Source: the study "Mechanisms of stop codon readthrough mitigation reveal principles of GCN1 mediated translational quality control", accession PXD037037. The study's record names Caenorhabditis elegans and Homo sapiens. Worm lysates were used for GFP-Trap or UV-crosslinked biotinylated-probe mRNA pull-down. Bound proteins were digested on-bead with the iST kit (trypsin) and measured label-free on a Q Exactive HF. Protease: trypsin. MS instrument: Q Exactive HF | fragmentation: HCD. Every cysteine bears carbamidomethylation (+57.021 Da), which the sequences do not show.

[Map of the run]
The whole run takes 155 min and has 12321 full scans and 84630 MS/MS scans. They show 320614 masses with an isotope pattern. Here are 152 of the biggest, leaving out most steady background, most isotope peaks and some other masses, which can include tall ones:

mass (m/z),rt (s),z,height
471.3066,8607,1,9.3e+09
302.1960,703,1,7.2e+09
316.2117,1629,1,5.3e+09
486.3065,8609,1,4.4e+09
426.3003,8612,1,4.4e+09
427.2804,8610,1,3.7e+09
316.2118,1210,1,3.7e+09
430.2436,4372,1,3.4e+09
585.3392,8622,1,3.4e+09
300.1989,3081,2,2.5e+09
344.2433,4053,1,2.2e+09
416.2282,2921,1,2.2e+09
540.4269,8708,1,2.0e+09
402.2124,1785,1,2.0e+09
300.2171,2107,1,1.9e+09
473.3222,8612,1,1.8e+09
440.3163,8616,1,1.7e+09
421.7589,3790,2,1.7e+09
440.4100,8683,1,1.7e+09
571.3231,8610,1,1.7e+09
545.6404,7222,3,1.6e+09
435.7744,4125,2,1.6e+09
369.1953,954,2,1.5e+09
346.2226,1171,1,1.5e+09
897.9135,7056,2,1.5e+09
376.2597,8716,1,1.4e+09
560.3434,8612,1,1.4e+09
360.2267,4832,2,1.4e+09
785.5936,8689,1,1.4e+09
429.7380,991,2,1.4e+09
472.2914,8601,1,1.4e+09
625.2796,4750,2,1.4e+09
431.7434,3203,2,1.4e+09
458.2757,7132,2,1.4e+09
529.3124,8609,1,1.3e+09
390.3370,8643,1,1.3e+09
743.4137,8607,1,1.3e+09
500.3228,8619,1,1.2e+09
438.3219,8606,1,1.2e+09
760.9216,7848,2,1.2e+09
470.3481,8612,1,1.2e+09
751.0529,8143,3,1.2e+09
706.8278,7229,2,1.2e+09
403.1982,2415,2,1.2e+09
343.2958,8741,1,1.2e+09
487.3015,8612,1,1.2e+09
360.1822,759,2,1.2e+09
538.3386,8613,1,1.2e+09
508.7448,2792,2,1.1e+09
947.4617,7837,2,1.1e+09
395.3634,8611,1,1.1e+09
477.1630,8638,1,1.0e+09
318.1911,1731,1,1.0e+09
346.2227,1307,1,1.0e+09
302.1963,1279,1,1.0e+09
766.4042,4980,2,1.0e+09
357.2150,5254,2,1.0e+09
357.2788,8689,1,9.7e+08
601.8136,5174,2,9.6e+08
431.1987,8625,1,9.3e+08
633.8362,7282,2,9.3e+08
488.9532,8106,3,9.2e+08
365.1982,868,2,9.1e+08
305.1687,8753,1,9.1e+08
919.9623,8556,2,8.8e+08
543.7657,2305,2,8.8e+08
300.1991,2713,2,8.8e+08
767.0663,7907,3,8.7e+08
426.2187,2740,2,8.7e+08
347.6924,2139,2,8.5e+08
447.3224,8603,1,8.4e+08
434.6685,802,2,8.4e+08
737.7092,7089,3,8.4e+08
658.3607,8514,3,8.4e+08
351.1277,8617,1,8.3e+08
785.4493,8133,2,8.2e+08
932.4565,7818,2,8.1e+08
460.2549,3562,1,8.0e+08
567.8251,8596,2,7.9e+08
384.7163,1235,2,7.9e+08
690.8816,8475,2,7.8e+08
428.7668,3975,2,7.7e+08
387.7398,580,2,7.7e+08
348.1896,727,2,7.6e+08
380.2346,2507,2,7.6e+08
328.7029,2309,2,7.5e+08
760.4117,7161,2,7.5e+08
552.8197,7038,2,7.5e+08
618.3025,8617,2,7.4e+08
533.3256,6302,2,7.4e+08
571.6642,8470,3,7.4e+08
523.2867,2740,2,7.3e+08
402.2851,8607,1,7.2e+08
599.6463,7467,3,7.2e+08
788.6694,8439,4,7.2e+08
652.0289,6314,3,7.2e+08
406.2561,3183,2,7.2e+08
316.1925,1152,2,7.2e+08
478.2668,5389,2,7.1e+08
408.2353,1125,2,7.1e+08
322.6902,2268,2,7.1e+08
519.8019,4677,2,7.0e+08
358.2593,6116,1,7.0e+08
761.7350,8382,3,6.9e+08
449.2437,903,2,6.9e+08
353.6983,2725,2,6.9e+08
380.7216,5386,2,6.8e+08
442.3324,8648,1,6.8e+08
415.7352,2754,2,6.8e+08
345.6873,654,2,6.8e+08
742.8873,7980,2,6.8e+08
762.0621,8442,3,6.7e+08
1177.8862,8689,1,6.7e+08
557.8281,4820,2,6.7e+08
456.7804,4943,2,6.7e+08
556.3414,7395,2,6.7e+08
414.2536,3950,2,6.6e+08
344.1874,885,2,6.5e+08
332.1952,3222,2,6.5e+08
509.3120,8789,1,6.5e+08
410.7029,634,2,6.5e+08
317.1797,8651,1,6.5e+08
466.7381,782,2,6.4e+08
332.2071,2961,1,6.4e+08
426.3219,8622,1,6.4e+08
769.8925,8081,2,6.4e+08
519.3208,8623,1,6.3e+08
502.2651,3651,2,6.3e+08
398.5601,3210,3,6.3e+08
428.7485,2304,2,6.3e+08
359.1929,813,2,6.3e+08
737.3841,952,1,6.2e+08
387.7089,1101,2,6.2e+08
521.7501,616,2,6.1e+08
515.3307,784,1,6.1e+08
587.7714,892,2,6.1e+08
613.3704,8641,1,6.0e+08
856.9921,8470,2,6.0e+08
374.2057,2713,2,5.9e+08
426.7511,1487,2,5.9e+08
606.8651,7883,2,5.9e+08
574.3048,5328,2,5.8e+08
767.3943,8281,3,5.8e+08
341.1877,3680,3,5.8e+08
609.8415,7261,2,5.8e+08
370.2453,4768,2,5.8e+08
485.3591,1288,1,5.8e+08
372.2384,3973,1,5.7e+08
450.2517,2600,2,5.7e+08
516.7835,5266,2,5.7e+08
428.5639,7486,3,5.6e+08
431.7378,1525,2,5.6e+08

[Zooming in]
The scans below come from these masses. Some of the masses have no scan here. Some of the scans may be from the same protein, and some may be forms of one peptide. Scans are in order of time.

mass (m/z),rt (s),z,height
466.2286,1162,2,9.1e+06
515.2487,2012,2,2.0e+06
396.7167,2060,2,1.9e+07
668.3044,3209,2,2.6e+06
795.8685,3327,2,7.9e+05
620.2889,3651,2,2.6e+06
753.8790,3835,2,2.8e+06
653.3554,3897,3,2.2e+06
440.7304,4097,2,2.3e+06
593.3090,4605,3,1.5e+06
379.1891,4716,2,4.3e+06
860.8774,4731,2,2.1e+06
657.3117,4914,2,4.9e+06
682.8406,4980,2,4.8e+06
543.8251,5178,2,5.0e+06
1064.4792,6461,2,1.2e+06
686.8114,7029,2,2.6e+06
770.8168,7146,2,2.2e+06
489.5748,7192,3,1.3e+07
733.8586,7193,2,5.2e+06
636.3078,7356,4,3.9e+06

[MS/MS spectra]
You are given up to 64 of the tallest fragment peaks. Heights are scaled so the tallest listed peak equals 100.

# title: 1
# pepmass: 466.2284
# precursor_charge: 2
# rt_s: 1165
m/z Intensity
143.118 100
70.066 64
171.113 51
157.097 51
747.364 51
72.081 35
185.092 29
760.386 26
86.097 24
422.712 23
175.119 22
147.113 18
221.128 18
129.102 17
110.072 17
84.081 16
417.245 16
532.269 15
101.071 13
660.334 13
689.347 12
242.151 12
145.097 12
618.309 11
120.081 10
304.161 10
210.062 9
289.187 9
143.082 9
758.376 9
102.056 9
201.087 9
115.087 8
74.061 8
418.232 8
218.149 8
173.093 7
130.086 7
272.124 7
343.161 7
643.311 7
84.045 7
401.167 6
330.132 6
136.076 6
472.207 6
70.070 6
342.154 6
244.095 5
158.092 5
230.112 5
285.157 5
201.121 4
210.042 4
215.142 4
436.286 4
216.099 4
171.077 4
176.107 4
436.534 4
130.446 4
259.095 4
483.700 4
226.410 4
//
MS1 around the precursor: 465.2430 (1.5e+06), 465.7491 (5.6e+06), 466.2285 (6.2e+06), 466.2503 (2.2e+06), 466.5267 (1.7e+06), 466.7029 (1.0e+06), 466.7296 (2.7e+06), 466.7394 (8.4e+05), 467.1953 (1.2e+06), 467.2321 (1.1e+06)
Interpretation: SPSQDIER
Confidence: secure, 99%
Alternatives: none found
From: Ovule protein (CELE_K03H1.7, Q21196)
Peak labels:
ion	m/z
y1	175.12
y2	304.16
y3	417.25
y4	532.27
y5	660.33
y6	747.36
y7++	422.71
b2	185.09
b3	272.12
y1-NH3	158.09
y5-NH3	643.31
a2	157.10
imm(P)	70.07
imm(E-H2O)	84.05
imm(L/I)	86.10
imm(Q)	101.07
imm(E)	102.06

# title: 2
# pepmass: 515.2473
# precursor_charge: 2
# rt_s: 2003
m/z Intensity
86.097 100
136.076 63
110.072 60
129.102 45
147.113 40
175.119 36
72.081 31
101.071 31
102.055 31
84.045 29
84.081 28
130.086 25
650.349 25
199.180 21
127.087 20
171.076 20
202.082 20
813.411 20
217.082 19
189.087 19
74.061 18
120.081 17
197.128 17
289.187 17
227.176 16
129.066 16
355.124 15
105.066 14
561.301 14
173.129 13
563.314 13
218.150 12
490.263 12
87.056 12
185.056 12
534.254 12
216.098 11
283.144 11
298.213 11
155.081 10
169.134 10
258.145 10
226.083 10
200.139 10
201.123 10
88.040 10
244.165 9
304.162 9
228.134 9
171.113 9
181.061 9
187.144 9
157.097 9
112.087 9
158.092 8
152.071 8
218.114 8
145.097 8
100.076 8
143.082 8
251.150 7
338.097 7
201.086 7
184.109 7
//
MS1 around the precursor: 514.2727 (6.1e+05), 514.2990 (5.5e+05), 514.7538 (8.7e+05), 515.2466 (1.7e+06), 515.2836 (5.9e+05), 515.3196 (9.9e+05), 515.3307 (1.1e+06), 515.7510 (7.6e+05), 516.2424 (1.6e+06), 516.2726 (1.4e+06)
Interpretation: TDYSSTSIR
Confidence: secure, 99%
Alternatives: none found
From: Translation initiation factor eIF2B subunit alpha (ZK1098.4, P34604)
Peak labels:
ion	m/z
y1	175.12
y5	563.31
y6	650.35
y7	813.41
b2	217.08
y1-NH3	158.09
a1	74.06
a2	189.09
imm(L/I)	86.10
imm(D)	88.04
imm(R-NH3)	112.09
imm(Y)	136.08

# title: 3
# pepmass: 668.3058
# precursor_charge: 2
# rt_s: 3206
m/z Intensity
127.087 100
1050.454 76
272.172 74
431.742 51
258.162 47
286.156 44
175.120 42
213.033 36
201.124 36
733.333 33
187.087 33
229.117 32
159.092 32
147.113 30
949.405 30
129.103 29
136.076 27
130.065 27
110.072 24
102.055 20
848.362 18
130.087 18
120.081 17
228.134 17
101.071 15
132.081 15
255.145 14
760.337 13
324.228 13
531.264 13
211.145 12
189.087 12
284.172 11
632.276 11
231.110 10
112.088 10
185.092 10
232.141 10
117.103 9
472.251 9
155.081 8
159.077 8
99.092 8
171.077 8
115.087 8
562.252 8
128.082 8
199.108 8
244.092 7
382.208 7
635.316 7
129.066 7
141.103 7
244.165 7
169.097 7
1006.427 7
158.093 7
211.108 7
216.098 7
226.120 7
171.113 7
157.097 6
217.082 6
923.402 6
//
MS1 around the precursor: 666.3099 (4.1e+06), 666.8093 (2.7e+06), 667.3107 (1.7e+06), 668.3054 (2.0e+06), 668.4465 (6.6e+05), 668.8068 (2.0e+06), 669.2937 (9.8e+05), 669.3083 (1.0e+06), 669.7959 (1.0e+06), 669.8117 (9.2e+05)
Interpretation: VWTTDTCAEPR
Confidence: secure, 99%
Alternatives: none found
From: Protein irg-7 (irg-7, A0A131MBU3)
Peak labels:
ion	m/z
y1	175.12
y2	272.17
y4	472.25
y5	632.28
y6	733.33
y7	848.36
y8	949.41
y9	1050.45
b2	286.16
y1-NH3	158.09
y2-NH3	255.15
a2	258.16
imm(E)	102.06
imm(R-NH3)	112.09
imm(W)	159.09

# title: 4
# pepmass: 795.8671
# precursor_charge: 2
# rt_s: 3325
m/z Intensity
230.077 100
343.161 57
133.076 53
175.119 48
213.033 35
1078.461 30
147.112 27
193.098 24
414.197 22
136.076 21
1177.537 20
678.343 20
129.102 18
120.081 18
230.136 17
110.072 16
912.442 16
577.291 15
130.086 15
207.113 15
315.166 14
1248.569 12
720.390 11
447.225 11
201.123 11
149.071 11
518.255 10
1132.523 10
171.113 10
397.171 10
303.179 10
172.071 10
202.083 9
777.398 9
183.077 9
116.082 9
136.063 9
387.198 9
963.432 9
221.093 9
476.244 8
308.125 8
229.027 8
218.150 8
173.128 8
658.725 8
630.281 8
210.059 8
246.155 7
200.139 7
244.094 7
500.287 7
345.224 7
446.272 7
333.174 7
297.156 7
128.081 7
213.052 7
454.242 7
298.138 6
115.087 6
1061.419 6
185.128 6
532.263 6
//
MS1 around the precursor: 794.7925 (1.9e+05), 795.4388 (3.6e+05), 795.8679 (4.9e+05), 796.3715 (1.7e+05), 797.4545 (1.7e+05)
Interpretation: DNLAVDTTNEANDAK
Confidence: secure, 99%
Alternatives: none found
From: CSD domain-containing protein (cey-4, G5EDV3)
Peak labels:
ion	m/z
y1	147.11
y2	218.15
y3	333.17
y4	447.23
y5	518.26
y9	963.43
y10	1078.46
y11	1177.54
y12	1248.57
b2	230.08
b3	343.16
b4	414.20
y1-H2O	129.10
y1-NH3	130.09
y2-H2O	200.14
y2-NH3	201.12
b2-NH3	213.05
b4-NH3	397.17
a2	202.08
a3	315.17
int(AV)	171.11
int(LA)	185.13
int(NE)	244.09

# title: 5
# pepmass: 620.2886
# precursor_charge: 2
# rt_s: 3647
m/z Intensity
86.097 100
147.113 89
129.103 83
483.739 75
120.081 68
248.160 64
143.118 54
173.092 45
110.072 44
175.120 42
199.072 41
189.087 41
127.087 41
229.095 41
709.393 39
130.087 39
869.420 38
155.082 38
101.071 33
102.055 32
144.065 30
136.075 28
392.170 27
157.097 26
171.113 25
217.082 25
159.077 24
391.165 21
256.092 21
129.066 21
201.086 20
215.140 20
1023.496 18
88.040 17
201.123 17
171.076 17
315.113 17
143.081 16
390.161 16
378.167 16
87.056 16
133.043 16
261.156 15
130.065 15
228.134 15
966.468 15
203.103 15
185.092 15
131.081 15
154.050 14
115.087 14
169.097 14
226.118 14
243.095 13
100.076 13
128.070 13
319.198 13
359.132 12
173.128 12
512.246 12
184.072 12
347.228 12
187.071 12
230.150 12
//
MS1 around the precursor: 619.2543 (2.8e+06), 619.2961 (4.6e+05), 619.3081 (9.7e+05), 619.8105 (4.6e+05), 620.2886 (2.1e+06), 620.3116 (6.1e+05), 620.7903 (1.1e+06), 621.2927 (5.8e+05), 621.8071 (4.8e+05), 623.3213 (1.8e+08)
Interpretation: DTGPCTNFVTK
Confidence: secure, 99%
Alternatives: none found
From: Papilin (mig-6, O76840)
Peak labels:
ion	m/z
y1	147.11
y2	248.16
y3	347.23
y6	709.39
y7	869.42
y8	966.47
y8++	483.74
y9	1023.50
y9++	512.25
b2	217.08
y1-H2O	129.10
y1-NH3	130.09
y2-H2O	230.15
b2-H2O	199.07
b3-H2O	256.09
a1	88.04
a2	189.09
int(GPC)	315.11
imm(N)	87.06
imm(F)	120.08
imm(C(cam))	133.04

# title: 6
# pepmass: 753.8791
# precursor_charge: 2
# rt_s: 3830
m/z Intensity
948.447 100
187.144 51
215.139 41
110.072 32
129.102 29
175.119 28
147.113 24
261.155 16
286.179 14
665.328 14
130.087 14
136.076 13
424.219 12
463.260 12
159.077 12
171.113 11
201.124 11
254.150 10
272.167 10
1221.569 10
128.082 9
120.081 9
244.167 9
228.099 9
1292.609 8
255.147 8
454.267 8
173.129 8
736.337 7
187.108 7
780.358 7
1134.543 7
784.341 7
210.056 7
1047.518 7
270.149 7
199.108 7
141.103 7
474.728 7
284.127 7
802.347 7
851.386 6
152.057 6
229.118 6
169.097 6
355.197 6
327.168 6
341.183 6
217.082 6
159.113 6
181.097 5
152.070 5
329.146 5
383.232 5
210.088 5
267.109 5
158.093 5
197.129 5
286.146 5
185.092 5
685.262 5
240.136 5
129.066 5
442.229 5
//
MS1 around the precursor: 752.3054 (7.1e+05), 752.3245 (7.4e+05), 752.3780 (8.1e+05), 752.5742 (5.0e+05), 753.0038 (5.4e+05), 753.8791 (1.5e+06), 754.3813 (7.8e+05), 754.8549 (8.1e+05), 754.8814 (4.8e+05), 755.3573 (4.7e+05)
Interpretation: TLASSVPADTGCTVK
Confidence: secure, 99%
Alternatives: none found
From: Protein irg-7 (irg-7, A0A131MBU3)
Peak labels:
ion	m/z
y1	147.11
y6	665.33
y7	780.36
y8	851.39
y9	948.45
y9++	474.73
y10	1047.52
y11	1134.54
y12	1221.57
y13	1292.61
b2	215.14
b3	286.18
y1-H2O	129.10
y1-NH3	130.09
b2-H2O	197.13
b4-H2O	355.20
b5-H2O	442.23
a2	187.14
int(PA-CO)	141.10
int(AS)	159.08
int(SV-CO)	159.11
int(PA)	169.10
int(TV-CO)	173.13
int(SV)	187.11
int(TV)	201.12
int(DT)	217.08
int(PAD)	284.13

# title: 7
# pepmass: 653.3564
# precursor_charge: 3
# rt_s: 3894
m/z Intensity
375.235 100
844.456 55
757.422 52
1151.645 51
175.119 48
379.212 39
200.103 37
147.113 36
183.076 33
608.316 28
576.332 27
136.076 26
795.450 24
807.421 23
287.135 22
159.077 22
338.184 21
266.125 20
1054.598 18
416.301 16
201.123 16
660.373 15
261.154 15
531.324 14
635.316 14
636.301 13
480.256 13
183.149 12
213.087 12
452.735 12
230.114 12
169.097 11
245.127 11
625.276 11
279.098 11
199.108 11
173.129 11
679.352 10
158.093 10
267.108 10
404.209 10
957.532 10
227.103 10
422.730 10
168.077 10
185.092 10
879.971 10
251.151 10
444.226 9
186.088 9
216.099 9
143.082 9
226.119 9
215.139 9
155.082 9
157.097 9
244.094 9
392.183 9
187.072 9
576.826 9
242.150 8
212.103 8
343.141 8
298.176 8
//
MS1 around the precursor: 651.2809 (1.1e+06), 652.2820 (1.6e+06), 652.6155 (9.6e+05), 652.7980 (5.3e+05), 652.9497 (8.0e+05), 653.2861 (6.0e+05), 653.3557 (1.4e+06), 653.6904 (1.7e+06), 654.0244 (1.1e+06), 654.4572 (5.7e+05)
Interpretation: AQTQLHQPPISPEDRLK
Confidence: secure, 99%
Alternatives: none found
From: Copper transport protein (CELE_Y58A7A.1, D6RYD3)
Peak labels:
ion	m/z
y1	147.11
y3	416.30
y4	531.32
y5	660.37
y6	757.42
y6++	379.21
y7	844.46
y7++	422.73
y8	957.53
y9	1054.60
y10	1151.65
y10++	576.33
y15++	879.97
b2	200.10
b6	679.35
b7	807.42
b7++	404.21
b8++	452.74
b2-NH3	183.08
b8-NH3++	444.23
int(SP-CO)	157.10
int(IS-CO)	173.13
int(SP)	185.09
int(PE-CO)	199.11
int(IS)	201.12
int(QT-H2O)	212.10
int(QP)	226.12
int(PE)	227.10
int(QT)	230.11
int(QL)	242.15
int(LH)	251.15
int(HQ)	266.13
int(PIS)	298.18
int(TQLH)	480.26

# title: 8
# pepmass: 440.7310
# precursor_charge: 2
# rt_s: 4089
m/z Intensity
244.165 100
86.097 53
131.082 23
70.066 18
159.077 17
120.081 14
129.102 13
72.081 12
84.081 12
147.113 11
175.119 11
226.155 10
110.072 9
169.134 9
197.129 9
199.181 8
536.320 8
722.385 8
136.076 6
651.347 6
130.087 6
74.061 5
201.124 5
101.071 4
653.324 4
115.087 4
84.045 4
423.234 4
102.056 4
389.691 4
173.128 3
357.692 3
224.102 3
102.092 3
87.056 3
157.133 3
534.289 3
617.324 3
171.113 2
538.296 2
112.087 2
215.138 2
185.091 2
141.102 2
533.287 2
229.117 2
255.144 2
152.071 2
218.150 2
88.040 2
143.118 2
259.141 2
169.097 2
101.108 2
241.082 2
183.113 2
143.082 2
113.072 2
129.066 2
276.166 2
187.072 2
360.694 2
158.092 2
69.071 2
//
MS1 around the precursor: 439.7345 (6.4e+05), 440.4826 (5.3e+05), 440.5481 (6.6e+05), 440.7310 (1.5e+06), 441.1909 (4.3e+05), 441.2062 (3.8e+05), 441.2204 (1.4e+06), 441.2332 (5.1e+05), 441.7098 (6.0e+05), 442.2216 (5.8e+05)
Interpretation: SAADLFTR
Confidence: secure, 99%
Alternatives: none found
From: Translation initiation factor eIF2B subunit alpha (ZK1098.4, P34604)
Peak labels:
ion	m/z
y1	175.12
y2	276.17
y3	423.23
y4	536.32
y5	651.35
y6	722.39
b2	159.08
y1-NH3	158.09
y2-NH3	259.14
a2	131.08
imm(T)	74.06
imm(L/I)	86.10
imm(D)	88.04
imm(R-NH3)	112.09
imm(F)	120.08

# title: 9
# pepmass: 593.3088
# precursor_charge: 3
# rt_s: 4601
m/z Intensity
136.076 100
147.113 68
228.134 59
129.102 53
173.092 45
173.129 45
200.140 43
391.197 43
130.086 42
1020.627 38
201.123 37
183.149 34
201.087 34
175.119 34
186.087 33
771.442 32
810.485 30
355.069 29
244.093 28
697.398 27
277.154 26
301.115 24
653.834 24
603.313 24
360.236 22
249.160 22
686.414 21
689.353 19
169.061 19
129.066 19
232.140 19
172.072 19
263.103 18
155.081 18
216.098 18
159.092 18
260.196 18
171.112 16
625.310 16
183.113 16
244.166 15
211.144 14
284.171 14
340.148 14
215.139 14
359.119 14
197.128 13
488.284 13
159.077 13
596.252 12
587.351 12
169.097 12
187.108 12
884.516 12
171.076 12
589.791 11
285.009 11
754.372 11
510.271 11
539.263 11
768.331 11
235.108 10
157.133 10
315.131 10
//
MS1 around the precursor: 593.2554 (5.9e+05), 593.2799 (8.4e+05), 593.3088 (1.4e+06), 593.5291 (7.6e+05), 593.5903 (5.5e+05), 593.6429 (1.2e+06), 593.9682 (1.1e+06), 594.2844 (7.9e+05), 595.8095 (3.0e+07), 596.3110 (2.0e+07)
Interpretation: AENEDAQPILTIQAHK
Confidence: probable, 90%
Alternatives: none found
From: WD_REPEATS_REGION domain-containing protein (sec-12, Q21115)
Peak labels:
ion	m/z
y1	147.11
y2	284.17
y6	697.40
y7	810.49
y9	1020.63
b2	201.09
b3	315.13
y1-H2O	129.10
y1-NH3	130.09
a2	173.09

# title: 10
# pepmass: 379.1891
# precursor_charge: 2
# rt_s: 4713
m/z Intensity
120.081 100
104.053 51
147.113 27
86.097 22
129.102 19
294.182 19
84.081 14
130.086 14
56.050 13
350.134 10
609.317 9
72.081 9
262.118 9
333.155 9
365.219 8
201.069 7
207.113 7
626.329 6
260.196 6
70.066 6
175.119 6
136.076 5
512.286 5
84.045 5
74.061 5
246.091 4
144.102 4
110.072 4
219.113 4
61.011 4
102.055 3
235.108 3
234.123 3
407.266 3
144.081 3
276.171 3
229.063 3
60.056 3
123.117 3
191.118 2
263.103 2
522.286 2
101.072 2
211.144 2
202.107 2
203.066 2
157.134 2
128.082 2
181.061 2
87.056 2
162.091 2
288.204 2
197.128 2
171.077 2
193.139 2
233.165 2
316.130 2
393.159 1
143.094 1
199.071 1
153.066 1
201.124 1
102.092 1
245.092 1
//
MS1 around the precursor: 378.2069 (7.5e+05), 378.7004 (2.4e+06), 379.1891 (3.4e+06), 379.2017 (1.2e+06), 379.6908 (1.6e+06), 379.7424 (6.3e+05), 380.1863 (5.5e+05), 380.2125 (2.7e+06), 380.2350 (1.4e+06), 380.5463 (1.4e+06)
Interpretation: MNPGPGGK
Confidence: outside chance, 30%
Alternatives: none found
From: Reduced folate transporter (SLC19A1, P41440, Homo sapiens), if the peptide is right
Peak labels:
ion	m/z
y1	147.11
y6	512.29
y7	626.33
b2	246.09
y1-H2O	129.10
y1-NH3	130.09
b2-NH3	229.06
imm(P)	70.07
imm(K-NH3)	84.08
imm(N)	87.06
imm(M)	104.05

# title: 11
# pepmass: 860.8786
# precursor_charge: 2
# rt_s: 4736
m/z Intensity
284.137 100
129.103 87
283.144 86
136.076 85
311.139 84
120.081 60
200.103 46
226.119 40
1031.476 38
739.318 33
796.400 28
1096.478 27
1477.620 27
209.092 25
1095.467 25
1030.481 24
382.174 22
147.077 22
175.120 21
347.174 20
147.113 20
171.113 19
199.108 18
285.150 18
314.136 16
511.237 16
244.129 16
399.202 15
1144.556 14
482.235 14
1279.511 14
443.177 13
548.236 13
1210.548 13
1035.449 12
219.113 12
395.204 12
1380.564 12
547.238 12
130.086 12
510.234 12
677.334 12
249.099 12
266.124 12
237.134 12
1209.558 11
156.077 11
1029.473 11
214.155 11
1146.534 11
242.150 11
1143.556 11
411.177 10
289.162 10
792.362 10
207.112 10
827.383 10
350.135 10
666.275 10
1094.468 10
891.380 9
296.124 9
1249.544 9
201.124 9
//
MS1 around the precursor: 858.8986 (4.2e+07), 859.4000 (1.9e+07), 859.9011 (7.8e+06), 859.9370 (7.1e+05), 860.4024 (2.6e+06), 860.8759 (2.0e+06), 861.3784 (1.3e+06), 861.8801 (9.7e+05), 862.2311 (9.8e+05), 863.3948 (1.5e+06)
Interpretation: DKPTDENEDFFVHQ
Confidence: secure, 99%
Alternatives: none found
From: CSD domain-containing protein (cey-4, G5EDV3)
Peak labels:
ion	m/z
y1	147.08
y2	284.14
y5	677.33
y6	792.36
y8	1035.45
y10	1279.51
y11	1380.56
y12	1477.62
y12++	739.32
b2	244.13
y2-H2O	266.12
b2-H2O	226.12
int(PTD-H2O)	296.12
int(PTD)	314.14
int(PTDE)	443.18
imm(F)	120.08

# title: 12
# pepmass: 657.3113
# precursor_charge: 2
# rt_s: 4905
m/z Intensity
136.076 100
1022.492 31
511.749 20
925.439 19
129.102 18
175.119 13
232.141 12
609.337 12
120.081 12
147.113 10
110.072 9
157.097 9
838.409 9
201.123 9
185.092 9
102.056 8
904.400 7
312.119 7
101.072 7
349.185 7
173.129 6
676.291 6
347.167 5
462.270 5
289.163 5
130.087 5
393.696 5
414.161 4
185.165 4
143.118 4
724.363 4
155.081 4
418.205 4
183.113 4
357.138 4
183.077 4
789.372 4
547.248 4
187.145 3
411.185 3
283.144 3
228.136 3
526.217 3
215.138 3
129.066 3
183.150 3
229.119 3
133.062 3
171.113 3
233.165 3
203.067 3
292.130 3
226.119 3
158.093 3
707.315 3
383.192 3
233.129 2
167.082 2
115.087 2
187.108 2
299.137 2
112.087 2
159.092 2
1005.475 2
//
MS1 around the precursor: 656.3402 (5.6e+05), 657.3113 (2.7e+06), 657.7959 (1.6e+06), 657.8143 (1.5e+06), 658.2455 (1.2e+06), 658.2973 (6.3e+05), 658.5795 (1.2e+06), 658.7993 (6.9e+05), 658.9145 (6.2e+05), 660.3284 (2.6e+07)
Interpretation: GAYPSNDFLSSR
Confidence: secure, 99%
Alternatives: none found
From: Clc-like protein (nsy-4, Q9N419)
Peak labels:
ion	m/z
y1	175.12
y3	349.19
y4	462.27
y5	609.34
y6	724.36
y7	838.41
y8	925.44
y9	1022.49
y9++	511.75
b2	129.07
b3	292.13
y1-NH3	158.09
y9-NH3	1005.48
a2	101.07
int(PS-CO)	157.10
int(PS-H2O)	167.08
int(LS-CO)	173.13
int(LS-H2O)	183.11
int(PS)	185.09
int(LS)	201.12
int(PSN)	299.14
int(PSND)	414.16
imm(R-NH3)	112.09
imm(F)	120.08
imm(Y)	136.08

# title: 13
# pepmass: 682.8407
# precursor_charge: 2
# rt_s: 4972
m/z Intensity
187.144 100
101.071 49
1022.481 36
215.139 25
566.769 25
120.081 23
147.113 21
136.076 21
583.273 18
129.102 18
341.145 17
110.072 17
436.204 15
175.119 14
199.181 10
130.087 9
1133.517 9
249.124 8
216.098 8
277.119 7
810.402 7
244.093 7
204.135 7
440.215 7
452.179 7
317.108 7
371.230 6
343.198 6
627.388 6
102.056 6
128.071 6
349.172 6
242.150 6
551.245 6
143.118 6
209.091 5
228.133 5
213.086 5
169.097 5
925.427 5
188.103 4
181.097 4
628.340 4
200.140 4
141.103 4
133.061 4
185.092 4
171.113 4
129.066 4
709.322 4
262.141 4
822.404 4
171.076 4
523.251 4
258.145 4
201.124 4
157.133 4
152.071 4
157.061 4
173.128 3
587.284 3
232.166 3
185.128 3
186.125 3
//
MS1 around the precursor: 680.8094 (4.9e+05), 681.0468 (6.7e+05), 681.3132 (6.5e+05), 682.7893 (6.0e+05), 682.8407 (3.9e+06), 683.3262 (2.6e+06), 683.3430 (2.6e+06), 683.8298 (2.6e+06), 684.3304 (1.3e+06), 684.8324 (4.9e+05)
Interpretation: TIQPDQVFSSDK
Confidence: secure, 99%
Alternatives: none found
From: Zinc phosphodiesterase ELAC protein 2 homolog (hoe-1, O44476)
Peak labels:
ion	m/z
y1	147.11
y2	262.14
y3	349.17
y4	436.20
y5	583.27
y7	810.40
y8	925.43
y9	1022.48
b2	215.14
b3	343.20
y1-H2O	129.10
y1-NH3	130.09
y10-NH3	1133.52
y10-H2O++	566.77
a2	187.14
int(PD-CO)	185.09
int(QV-CO)	200.14
int(PD)	213.09
int(DQ-CO)	216.10
int(QV)	228.13
int(IQ)	242.15
int(DQ)	244.09
int(QPD)	341.15
int(PDQV)	440.22
int(PDQVF)	587.28
imm(Q)	101.07
imm(F)	120.08

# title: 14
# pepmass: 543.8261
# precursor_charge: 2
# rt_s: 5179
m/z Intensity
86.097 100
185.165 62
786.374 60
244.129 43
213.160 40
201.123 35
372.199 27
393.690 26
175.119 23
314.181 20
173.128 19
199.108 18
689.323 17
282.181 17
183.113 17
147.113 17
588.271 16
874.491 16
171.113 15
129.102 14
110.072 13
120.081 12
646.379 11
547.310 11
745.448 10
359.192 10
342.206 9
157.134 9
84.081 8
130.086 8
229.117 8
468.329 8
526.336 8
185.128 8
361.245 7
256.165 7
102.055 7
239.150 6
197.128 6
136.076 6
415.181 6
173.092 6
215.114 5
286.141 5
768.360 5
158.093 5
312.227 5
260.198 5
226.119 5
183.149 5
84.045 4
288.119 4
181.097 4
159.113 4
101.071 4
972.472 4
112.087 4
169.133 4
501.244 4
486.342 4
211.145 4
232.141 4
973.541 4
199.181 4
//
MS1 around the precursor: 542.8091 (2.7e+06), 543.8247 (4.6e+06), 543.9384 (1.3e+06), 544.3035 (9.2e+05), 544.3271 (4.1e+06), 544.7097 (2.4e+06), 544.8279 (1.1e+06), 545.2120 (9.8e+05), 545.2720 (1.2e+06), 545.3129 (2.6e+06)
Interpretation: IVEVVGETLK
Confidence: secure, 99%
Alternatives: none found
From: Threonylcarbamoyladenosine tRNA methylthiotransferase (Y92H12BL.1, Q8MXQ7)
Peak labels:
ion	m/z
y1	147.11
y2	260.20
y3	361.25
y5	547.31
y6	646.38
y7	745.45
y8	874.49
b2	213.16
b3	342.21
y1-H2O	129.10
y1-NH3	130.09
a2	185.17
int(VVG)	256.17
int(VGE)	286.14
int(GET)	288.12
imm(E-H2O)	84.05
imm(K-NH3)	84.08
imm(L/I)	86.10
imm(E)	102.06

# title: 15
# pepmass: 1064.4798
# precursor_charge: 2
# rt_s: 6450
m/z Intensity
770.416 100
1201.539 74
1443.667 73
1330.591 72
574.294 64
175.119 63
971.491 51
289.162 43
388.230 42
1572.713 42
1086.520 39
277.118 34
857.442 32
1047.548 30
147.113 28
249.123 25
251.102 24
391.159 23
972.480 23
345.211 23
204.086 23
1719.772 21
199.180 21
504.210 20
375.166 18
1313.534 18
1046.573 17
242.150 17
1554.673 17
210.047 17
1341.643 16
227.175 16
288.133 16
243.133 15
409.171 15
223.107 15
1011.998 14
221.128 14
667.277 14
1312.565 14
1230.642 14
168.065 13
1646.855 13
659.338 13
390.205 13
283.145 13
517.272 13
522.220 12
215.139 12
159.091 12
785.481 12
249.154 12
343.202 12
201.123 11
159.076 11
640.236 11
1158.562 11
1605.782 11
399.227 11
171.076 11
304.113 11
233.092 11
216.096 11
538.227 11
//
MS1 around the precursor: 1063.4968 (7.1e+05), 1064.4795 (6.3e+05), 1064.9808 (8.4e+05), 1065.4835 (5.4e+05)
Interpretation: YSGTFELEDDNSPVGEVNR
Confidence: secure, 99%
Alternatives: none found
From: Clc-like protein (nsy-4, Q9N419)
Peak labels:
ion	m/z
y1	175.12
y2	289.16
y3	388.23
y4	517.27
y5	574.29
y7	770.42
y8	857.44
y9	971.49
y10	1086.52
y11	1201.54
y12	1330.59
y13	1443.67
y14	1572.71
y15	1719.77
b2	251.10
b4	409.17
b14	1554.67
y12-H2O	1312.57
b2-H2O	233.09
b4-H2O	391.16
b5-H2O	538.23
b6-H2O	667.28
a2	223.11
int(GT)	159.08
int(EL-CO)	215.14
int(TF-CO)	221.13
int(EL)	243.13
int(TF)	249.12
int(FE)	277.12
int(FEL)	390.21

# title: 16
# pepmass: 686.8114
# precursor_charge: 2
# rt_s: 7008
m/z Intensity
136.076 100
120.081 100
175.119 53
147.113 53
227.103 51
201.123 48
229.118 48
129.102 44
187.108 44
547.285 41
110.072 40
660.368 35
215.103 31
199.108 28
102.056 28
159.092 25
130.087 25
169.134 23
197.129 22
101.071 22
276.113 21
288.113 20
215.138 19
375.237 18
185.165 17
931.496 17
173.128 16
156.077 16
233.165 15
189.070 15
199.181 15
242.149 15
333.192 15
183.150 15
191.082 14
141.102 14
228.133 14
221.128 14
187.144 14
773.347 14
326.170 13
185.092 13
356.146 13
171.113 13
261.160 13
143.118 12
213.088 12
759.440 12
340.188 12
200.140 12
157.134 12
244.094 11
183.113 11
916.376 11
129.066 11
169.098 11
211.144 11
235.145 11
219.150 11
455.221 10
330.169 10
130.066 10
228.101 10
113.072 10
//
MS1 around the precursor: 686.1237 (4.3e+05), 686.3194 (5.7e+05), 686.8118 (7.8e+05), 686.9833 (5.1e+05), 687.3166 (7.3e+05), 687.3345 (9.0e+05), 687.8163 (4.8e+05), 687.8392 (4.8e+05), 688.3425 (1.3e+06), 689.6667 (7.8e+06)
Interpretation: DVLQDMSSSFDK as its M+1 isotope
Confidence: outside chance, 30%
Alternatives: none found
From: Zinc phosphodiesterase ELAC protein 2 homolog (hoe-1, O44476), if the peptide is right
Peak labels:
ion	m/z
y1	147.11
y8	916.38
b2	215.10
y1-H2O	129.10
y1-NH3	130.09
a2	187.11
imm(Q)	101.07
imm(F)	120.08

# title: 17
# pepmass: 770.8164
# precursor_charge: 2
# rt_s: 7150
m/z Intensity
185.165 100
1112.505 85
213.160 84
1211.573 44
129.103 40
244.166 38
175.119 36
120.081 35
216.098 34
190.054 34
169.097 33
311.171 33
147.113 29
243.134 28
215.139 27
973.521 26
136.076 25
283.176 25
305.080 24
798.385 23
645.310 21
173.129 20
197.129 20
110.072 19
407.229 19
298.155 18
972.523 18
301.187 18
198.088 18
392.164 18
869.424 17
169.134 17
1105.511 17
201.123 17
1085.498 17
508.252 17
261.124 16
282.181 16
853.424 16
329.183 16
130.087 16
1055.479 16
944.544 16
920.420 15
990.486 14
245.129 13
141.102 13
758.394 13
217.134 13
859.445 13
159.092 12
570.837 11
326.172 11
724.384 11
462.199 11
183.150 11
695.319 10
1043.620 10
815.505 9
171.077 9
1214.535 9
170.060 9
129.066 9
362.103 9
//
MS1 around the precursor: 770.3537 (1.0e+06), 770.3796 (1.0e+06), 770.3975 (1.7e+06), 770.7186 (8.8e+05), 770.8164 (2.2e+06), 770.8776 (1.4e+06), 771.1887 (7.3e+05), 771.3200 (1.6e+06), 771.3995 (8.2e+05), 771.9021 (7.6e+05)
Interpretation: (+42.01)-M(+15.99)DMDMTLHFGER
Confidence: secure, 98%
Alternatives: none found
From: Copper transport protein (CELE_F31E8.4, Q19936)
Peak labels:
ion	m/z
y1	175.12
y4	508.25
y5	645.31
y6	758.39
y7	859.45
y8	990.49
y9	1105.51
b1	190.05
b2	305.08
imm(H)	110.07
imm(F)	120.08
Probably co-isolated: LVLETDAPYMYPK (2+, m/z 770.40): y1 147.11, b2 213.16, y2 244.17, y3 407.23, y6 798.39, y7 869.42, y9 1085.50, y10 1214.54

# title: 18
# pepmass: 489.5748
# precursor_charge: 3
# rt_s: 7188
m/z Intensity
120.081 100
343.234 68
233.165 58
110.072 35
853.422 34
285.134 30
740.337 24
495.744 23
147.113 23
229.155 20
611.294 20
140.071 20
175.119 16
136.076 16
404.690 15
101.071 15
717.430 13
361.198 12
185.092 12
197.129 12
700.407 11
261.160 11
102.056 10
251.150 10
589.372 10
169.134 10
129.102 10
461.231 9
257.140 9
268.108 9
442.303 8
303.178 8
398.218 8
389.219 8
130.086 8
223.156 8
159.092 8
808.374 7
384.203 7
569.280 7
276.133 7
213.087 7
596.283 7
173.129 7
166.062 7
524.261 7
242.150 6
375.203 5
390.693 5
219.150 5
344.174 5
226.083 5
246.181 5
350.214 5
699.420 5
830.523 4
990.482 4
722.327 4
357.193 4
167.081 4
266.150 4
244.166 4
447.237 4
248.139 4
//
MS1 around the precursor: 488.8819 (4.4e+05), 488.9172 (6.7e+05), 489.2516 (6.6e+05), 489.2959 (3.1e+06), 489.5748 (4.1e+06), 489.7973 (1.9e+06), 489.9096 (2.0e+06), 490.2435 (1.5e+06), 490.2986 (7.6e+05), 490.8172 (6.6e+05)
Interpretation: ETVFHLESYWR
Confidence: secure, 99%
Alternatives: none found
From: Protein irg-7 (irg-7, A0A131MBU3)
Peak labels:
ion	m/z
y1	175.12
y2	361.20
y3	524.26
y4	611.29
y5	740.34
y6	853.42
y7	990.48
y7++	495.74
y8++	569.28
y2-NH3	344.17
y5-H2O	722.33
b2-H2O	213.09
b5-H2O	596.28
a1	102.06
int(VFH)	384.20
int(FHL)	398.22
imm(H)	110.07
imm(F)	120.08
imm(Y)	136.08
imm(W)	159.09
Probably co-isolated: FLQFVPVK (2+, m/z 489.30): y1 147.11, y2 246.18, b2 261.16, y3 343.23, b3 389.22, y4 442.30, y5 589.37, y6 717.43

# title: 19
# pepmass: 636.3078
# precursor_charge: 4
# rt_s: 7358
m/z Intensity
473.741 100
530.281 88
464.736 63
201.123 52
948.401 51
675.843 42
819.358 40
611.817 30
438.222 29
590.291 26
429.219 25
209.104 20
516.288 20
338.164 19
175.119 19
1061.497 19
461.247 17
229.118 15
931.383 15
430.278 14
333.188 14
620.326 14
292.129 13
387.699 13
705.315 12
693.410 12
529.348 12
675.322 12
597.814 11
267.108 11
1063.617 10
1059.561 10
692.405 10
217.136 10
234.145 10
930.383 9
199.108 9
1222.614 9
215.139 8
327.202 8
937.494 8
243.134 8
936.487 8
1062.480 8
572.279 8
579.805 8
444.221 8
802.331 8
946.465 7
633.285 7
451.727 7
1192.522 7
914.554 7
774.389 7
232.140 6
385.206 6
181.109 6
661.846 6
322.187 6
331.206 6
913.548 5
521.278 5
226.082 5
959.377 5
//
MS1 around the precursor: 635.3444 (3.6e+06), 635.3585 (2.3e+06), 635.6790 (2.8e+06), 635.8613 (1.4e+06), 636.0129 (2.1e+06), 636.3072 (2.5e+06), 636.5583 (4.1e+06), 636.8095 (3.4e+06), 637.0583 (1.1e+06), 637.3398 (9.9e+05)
Interpretation: HEVTAHVTALYQMLENDEQGTR
Confidence: secure, 99%
Alternatives: none found
From: Amiloride-sensitive sodium channel (del-6, Q8MPW0)
Peak labels:
ion	m/z
y1	175.12
y3	333.19
y4	461.25
y5	590.29
y6	705.32
y7	819.36
y8	948.40
y9	1061.50
y10	1192.52
b2	267.11
b6	675.32
b6++	338.16
b7	774.39
b7++	387.70
b8++	438.22
b9	946.47
b9++	473.74
b10	1059.56
b10++	530.28
b11	1222.61
b11++	611.82
b12++	675.84
y4-NH3	444.22
y5-H2O	572.28
y7-NH3	802.33
y8-H2O	930.38
y8-NH3	931.38
b8-H2O++	429.22
b9-H2O++	464.74
b10-H2O++	521.28
int(AH-CO)	181.11
int(VT)	201.12
int(AH)	209.10
int(LE-CO)	215.14
int(EV)	229.12
int(LE)	243.13
int(YQ)	292.13

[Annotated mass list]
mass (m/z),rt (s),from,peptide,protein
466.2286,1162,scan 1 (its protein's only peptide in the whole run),SPSQDIER,Ovule protein (Q21196) (rests on one peptide)
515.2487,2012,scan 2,TDYSSTSIR,ZK1098.4
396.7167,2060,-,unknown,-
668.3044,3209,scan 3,VWTTDTCAEPR,irg-7
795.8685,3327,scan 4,DNLAVDTTNEANDAK,cey-4
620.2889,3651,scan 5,DTGPCTNFVTK,mig-6
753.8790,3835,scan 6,TLASSVPADTGCTVK,irg-7
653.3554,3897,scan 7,AQTQLHQPPISPEDRLK,Copper transport protein (D6RYD3)
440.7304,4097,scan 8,SAADLFTR,ZK1098.4
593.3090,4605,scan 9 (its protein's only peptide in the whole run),AENEDAQPILTIQAHK,sec-12 (rests on one peptide)
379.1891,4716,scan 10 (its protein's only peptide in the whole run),MNPGPGGK (only a guess),"SLC19A1, if the peptide is right (rests on one peptide)"
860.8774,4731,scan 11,DKPTDENEDFFVHQ,cey-4
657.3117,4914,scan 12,GAYPSNDFLSSR,nsy-4
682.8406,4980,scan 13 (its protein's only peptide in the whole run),TIQPDQVFSSDK,hoe-1 (rests on one peptide)
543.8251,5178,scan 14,IVEVVGETLK,Y92H12BL.1
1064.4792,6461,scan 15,YSGTFELEDDNSPVGEVNR,nsy-4
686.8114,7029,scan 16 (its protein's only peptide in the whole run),DVLQDMSSSFDK as its M+1 isotope (only a guess),"hoe-1, if the peptide is right (rests on one peptide)"
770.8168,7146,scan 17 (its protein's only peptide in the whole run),(+42.01)-M(+15.99)DMDMTLHFGER,Copper transport protein (Q19936) (rests on one peptide)
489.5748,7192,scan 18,ETVFHLESYWR,irg-7
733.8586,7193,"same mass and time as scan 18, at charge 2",ETVFHLESYWR,irg-7
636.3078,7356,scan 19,HEVTAHVTALYQMLENDEQGTR,del-6

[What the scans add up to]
- Scans 2 and 8: 2 peptides of Translation initiation factor eIF2B subunit alpha (ZK1098.4, P34604). These scans cover residues 59-75 of its 305 residues.
- Scans 3, 6 and 18: 3 peptides of Protein irg-7 (irg-7, A0A131MBU3). These scans cover residues 538-548, 985-999 and 1298-1308 of its 2217 residues.
- Scans 4 and 11: 2 peptides of CSD domain-containing protein (cey-4, G5EDV3). These scans cover residues 26-40 and 108-121 of its 294 residues.
- Scans 12 and 15: 2 peptides of Clc-like protein (nsy-4, Q9N419). These scans cover residues 88-106 and 283-294 of its 303 residues.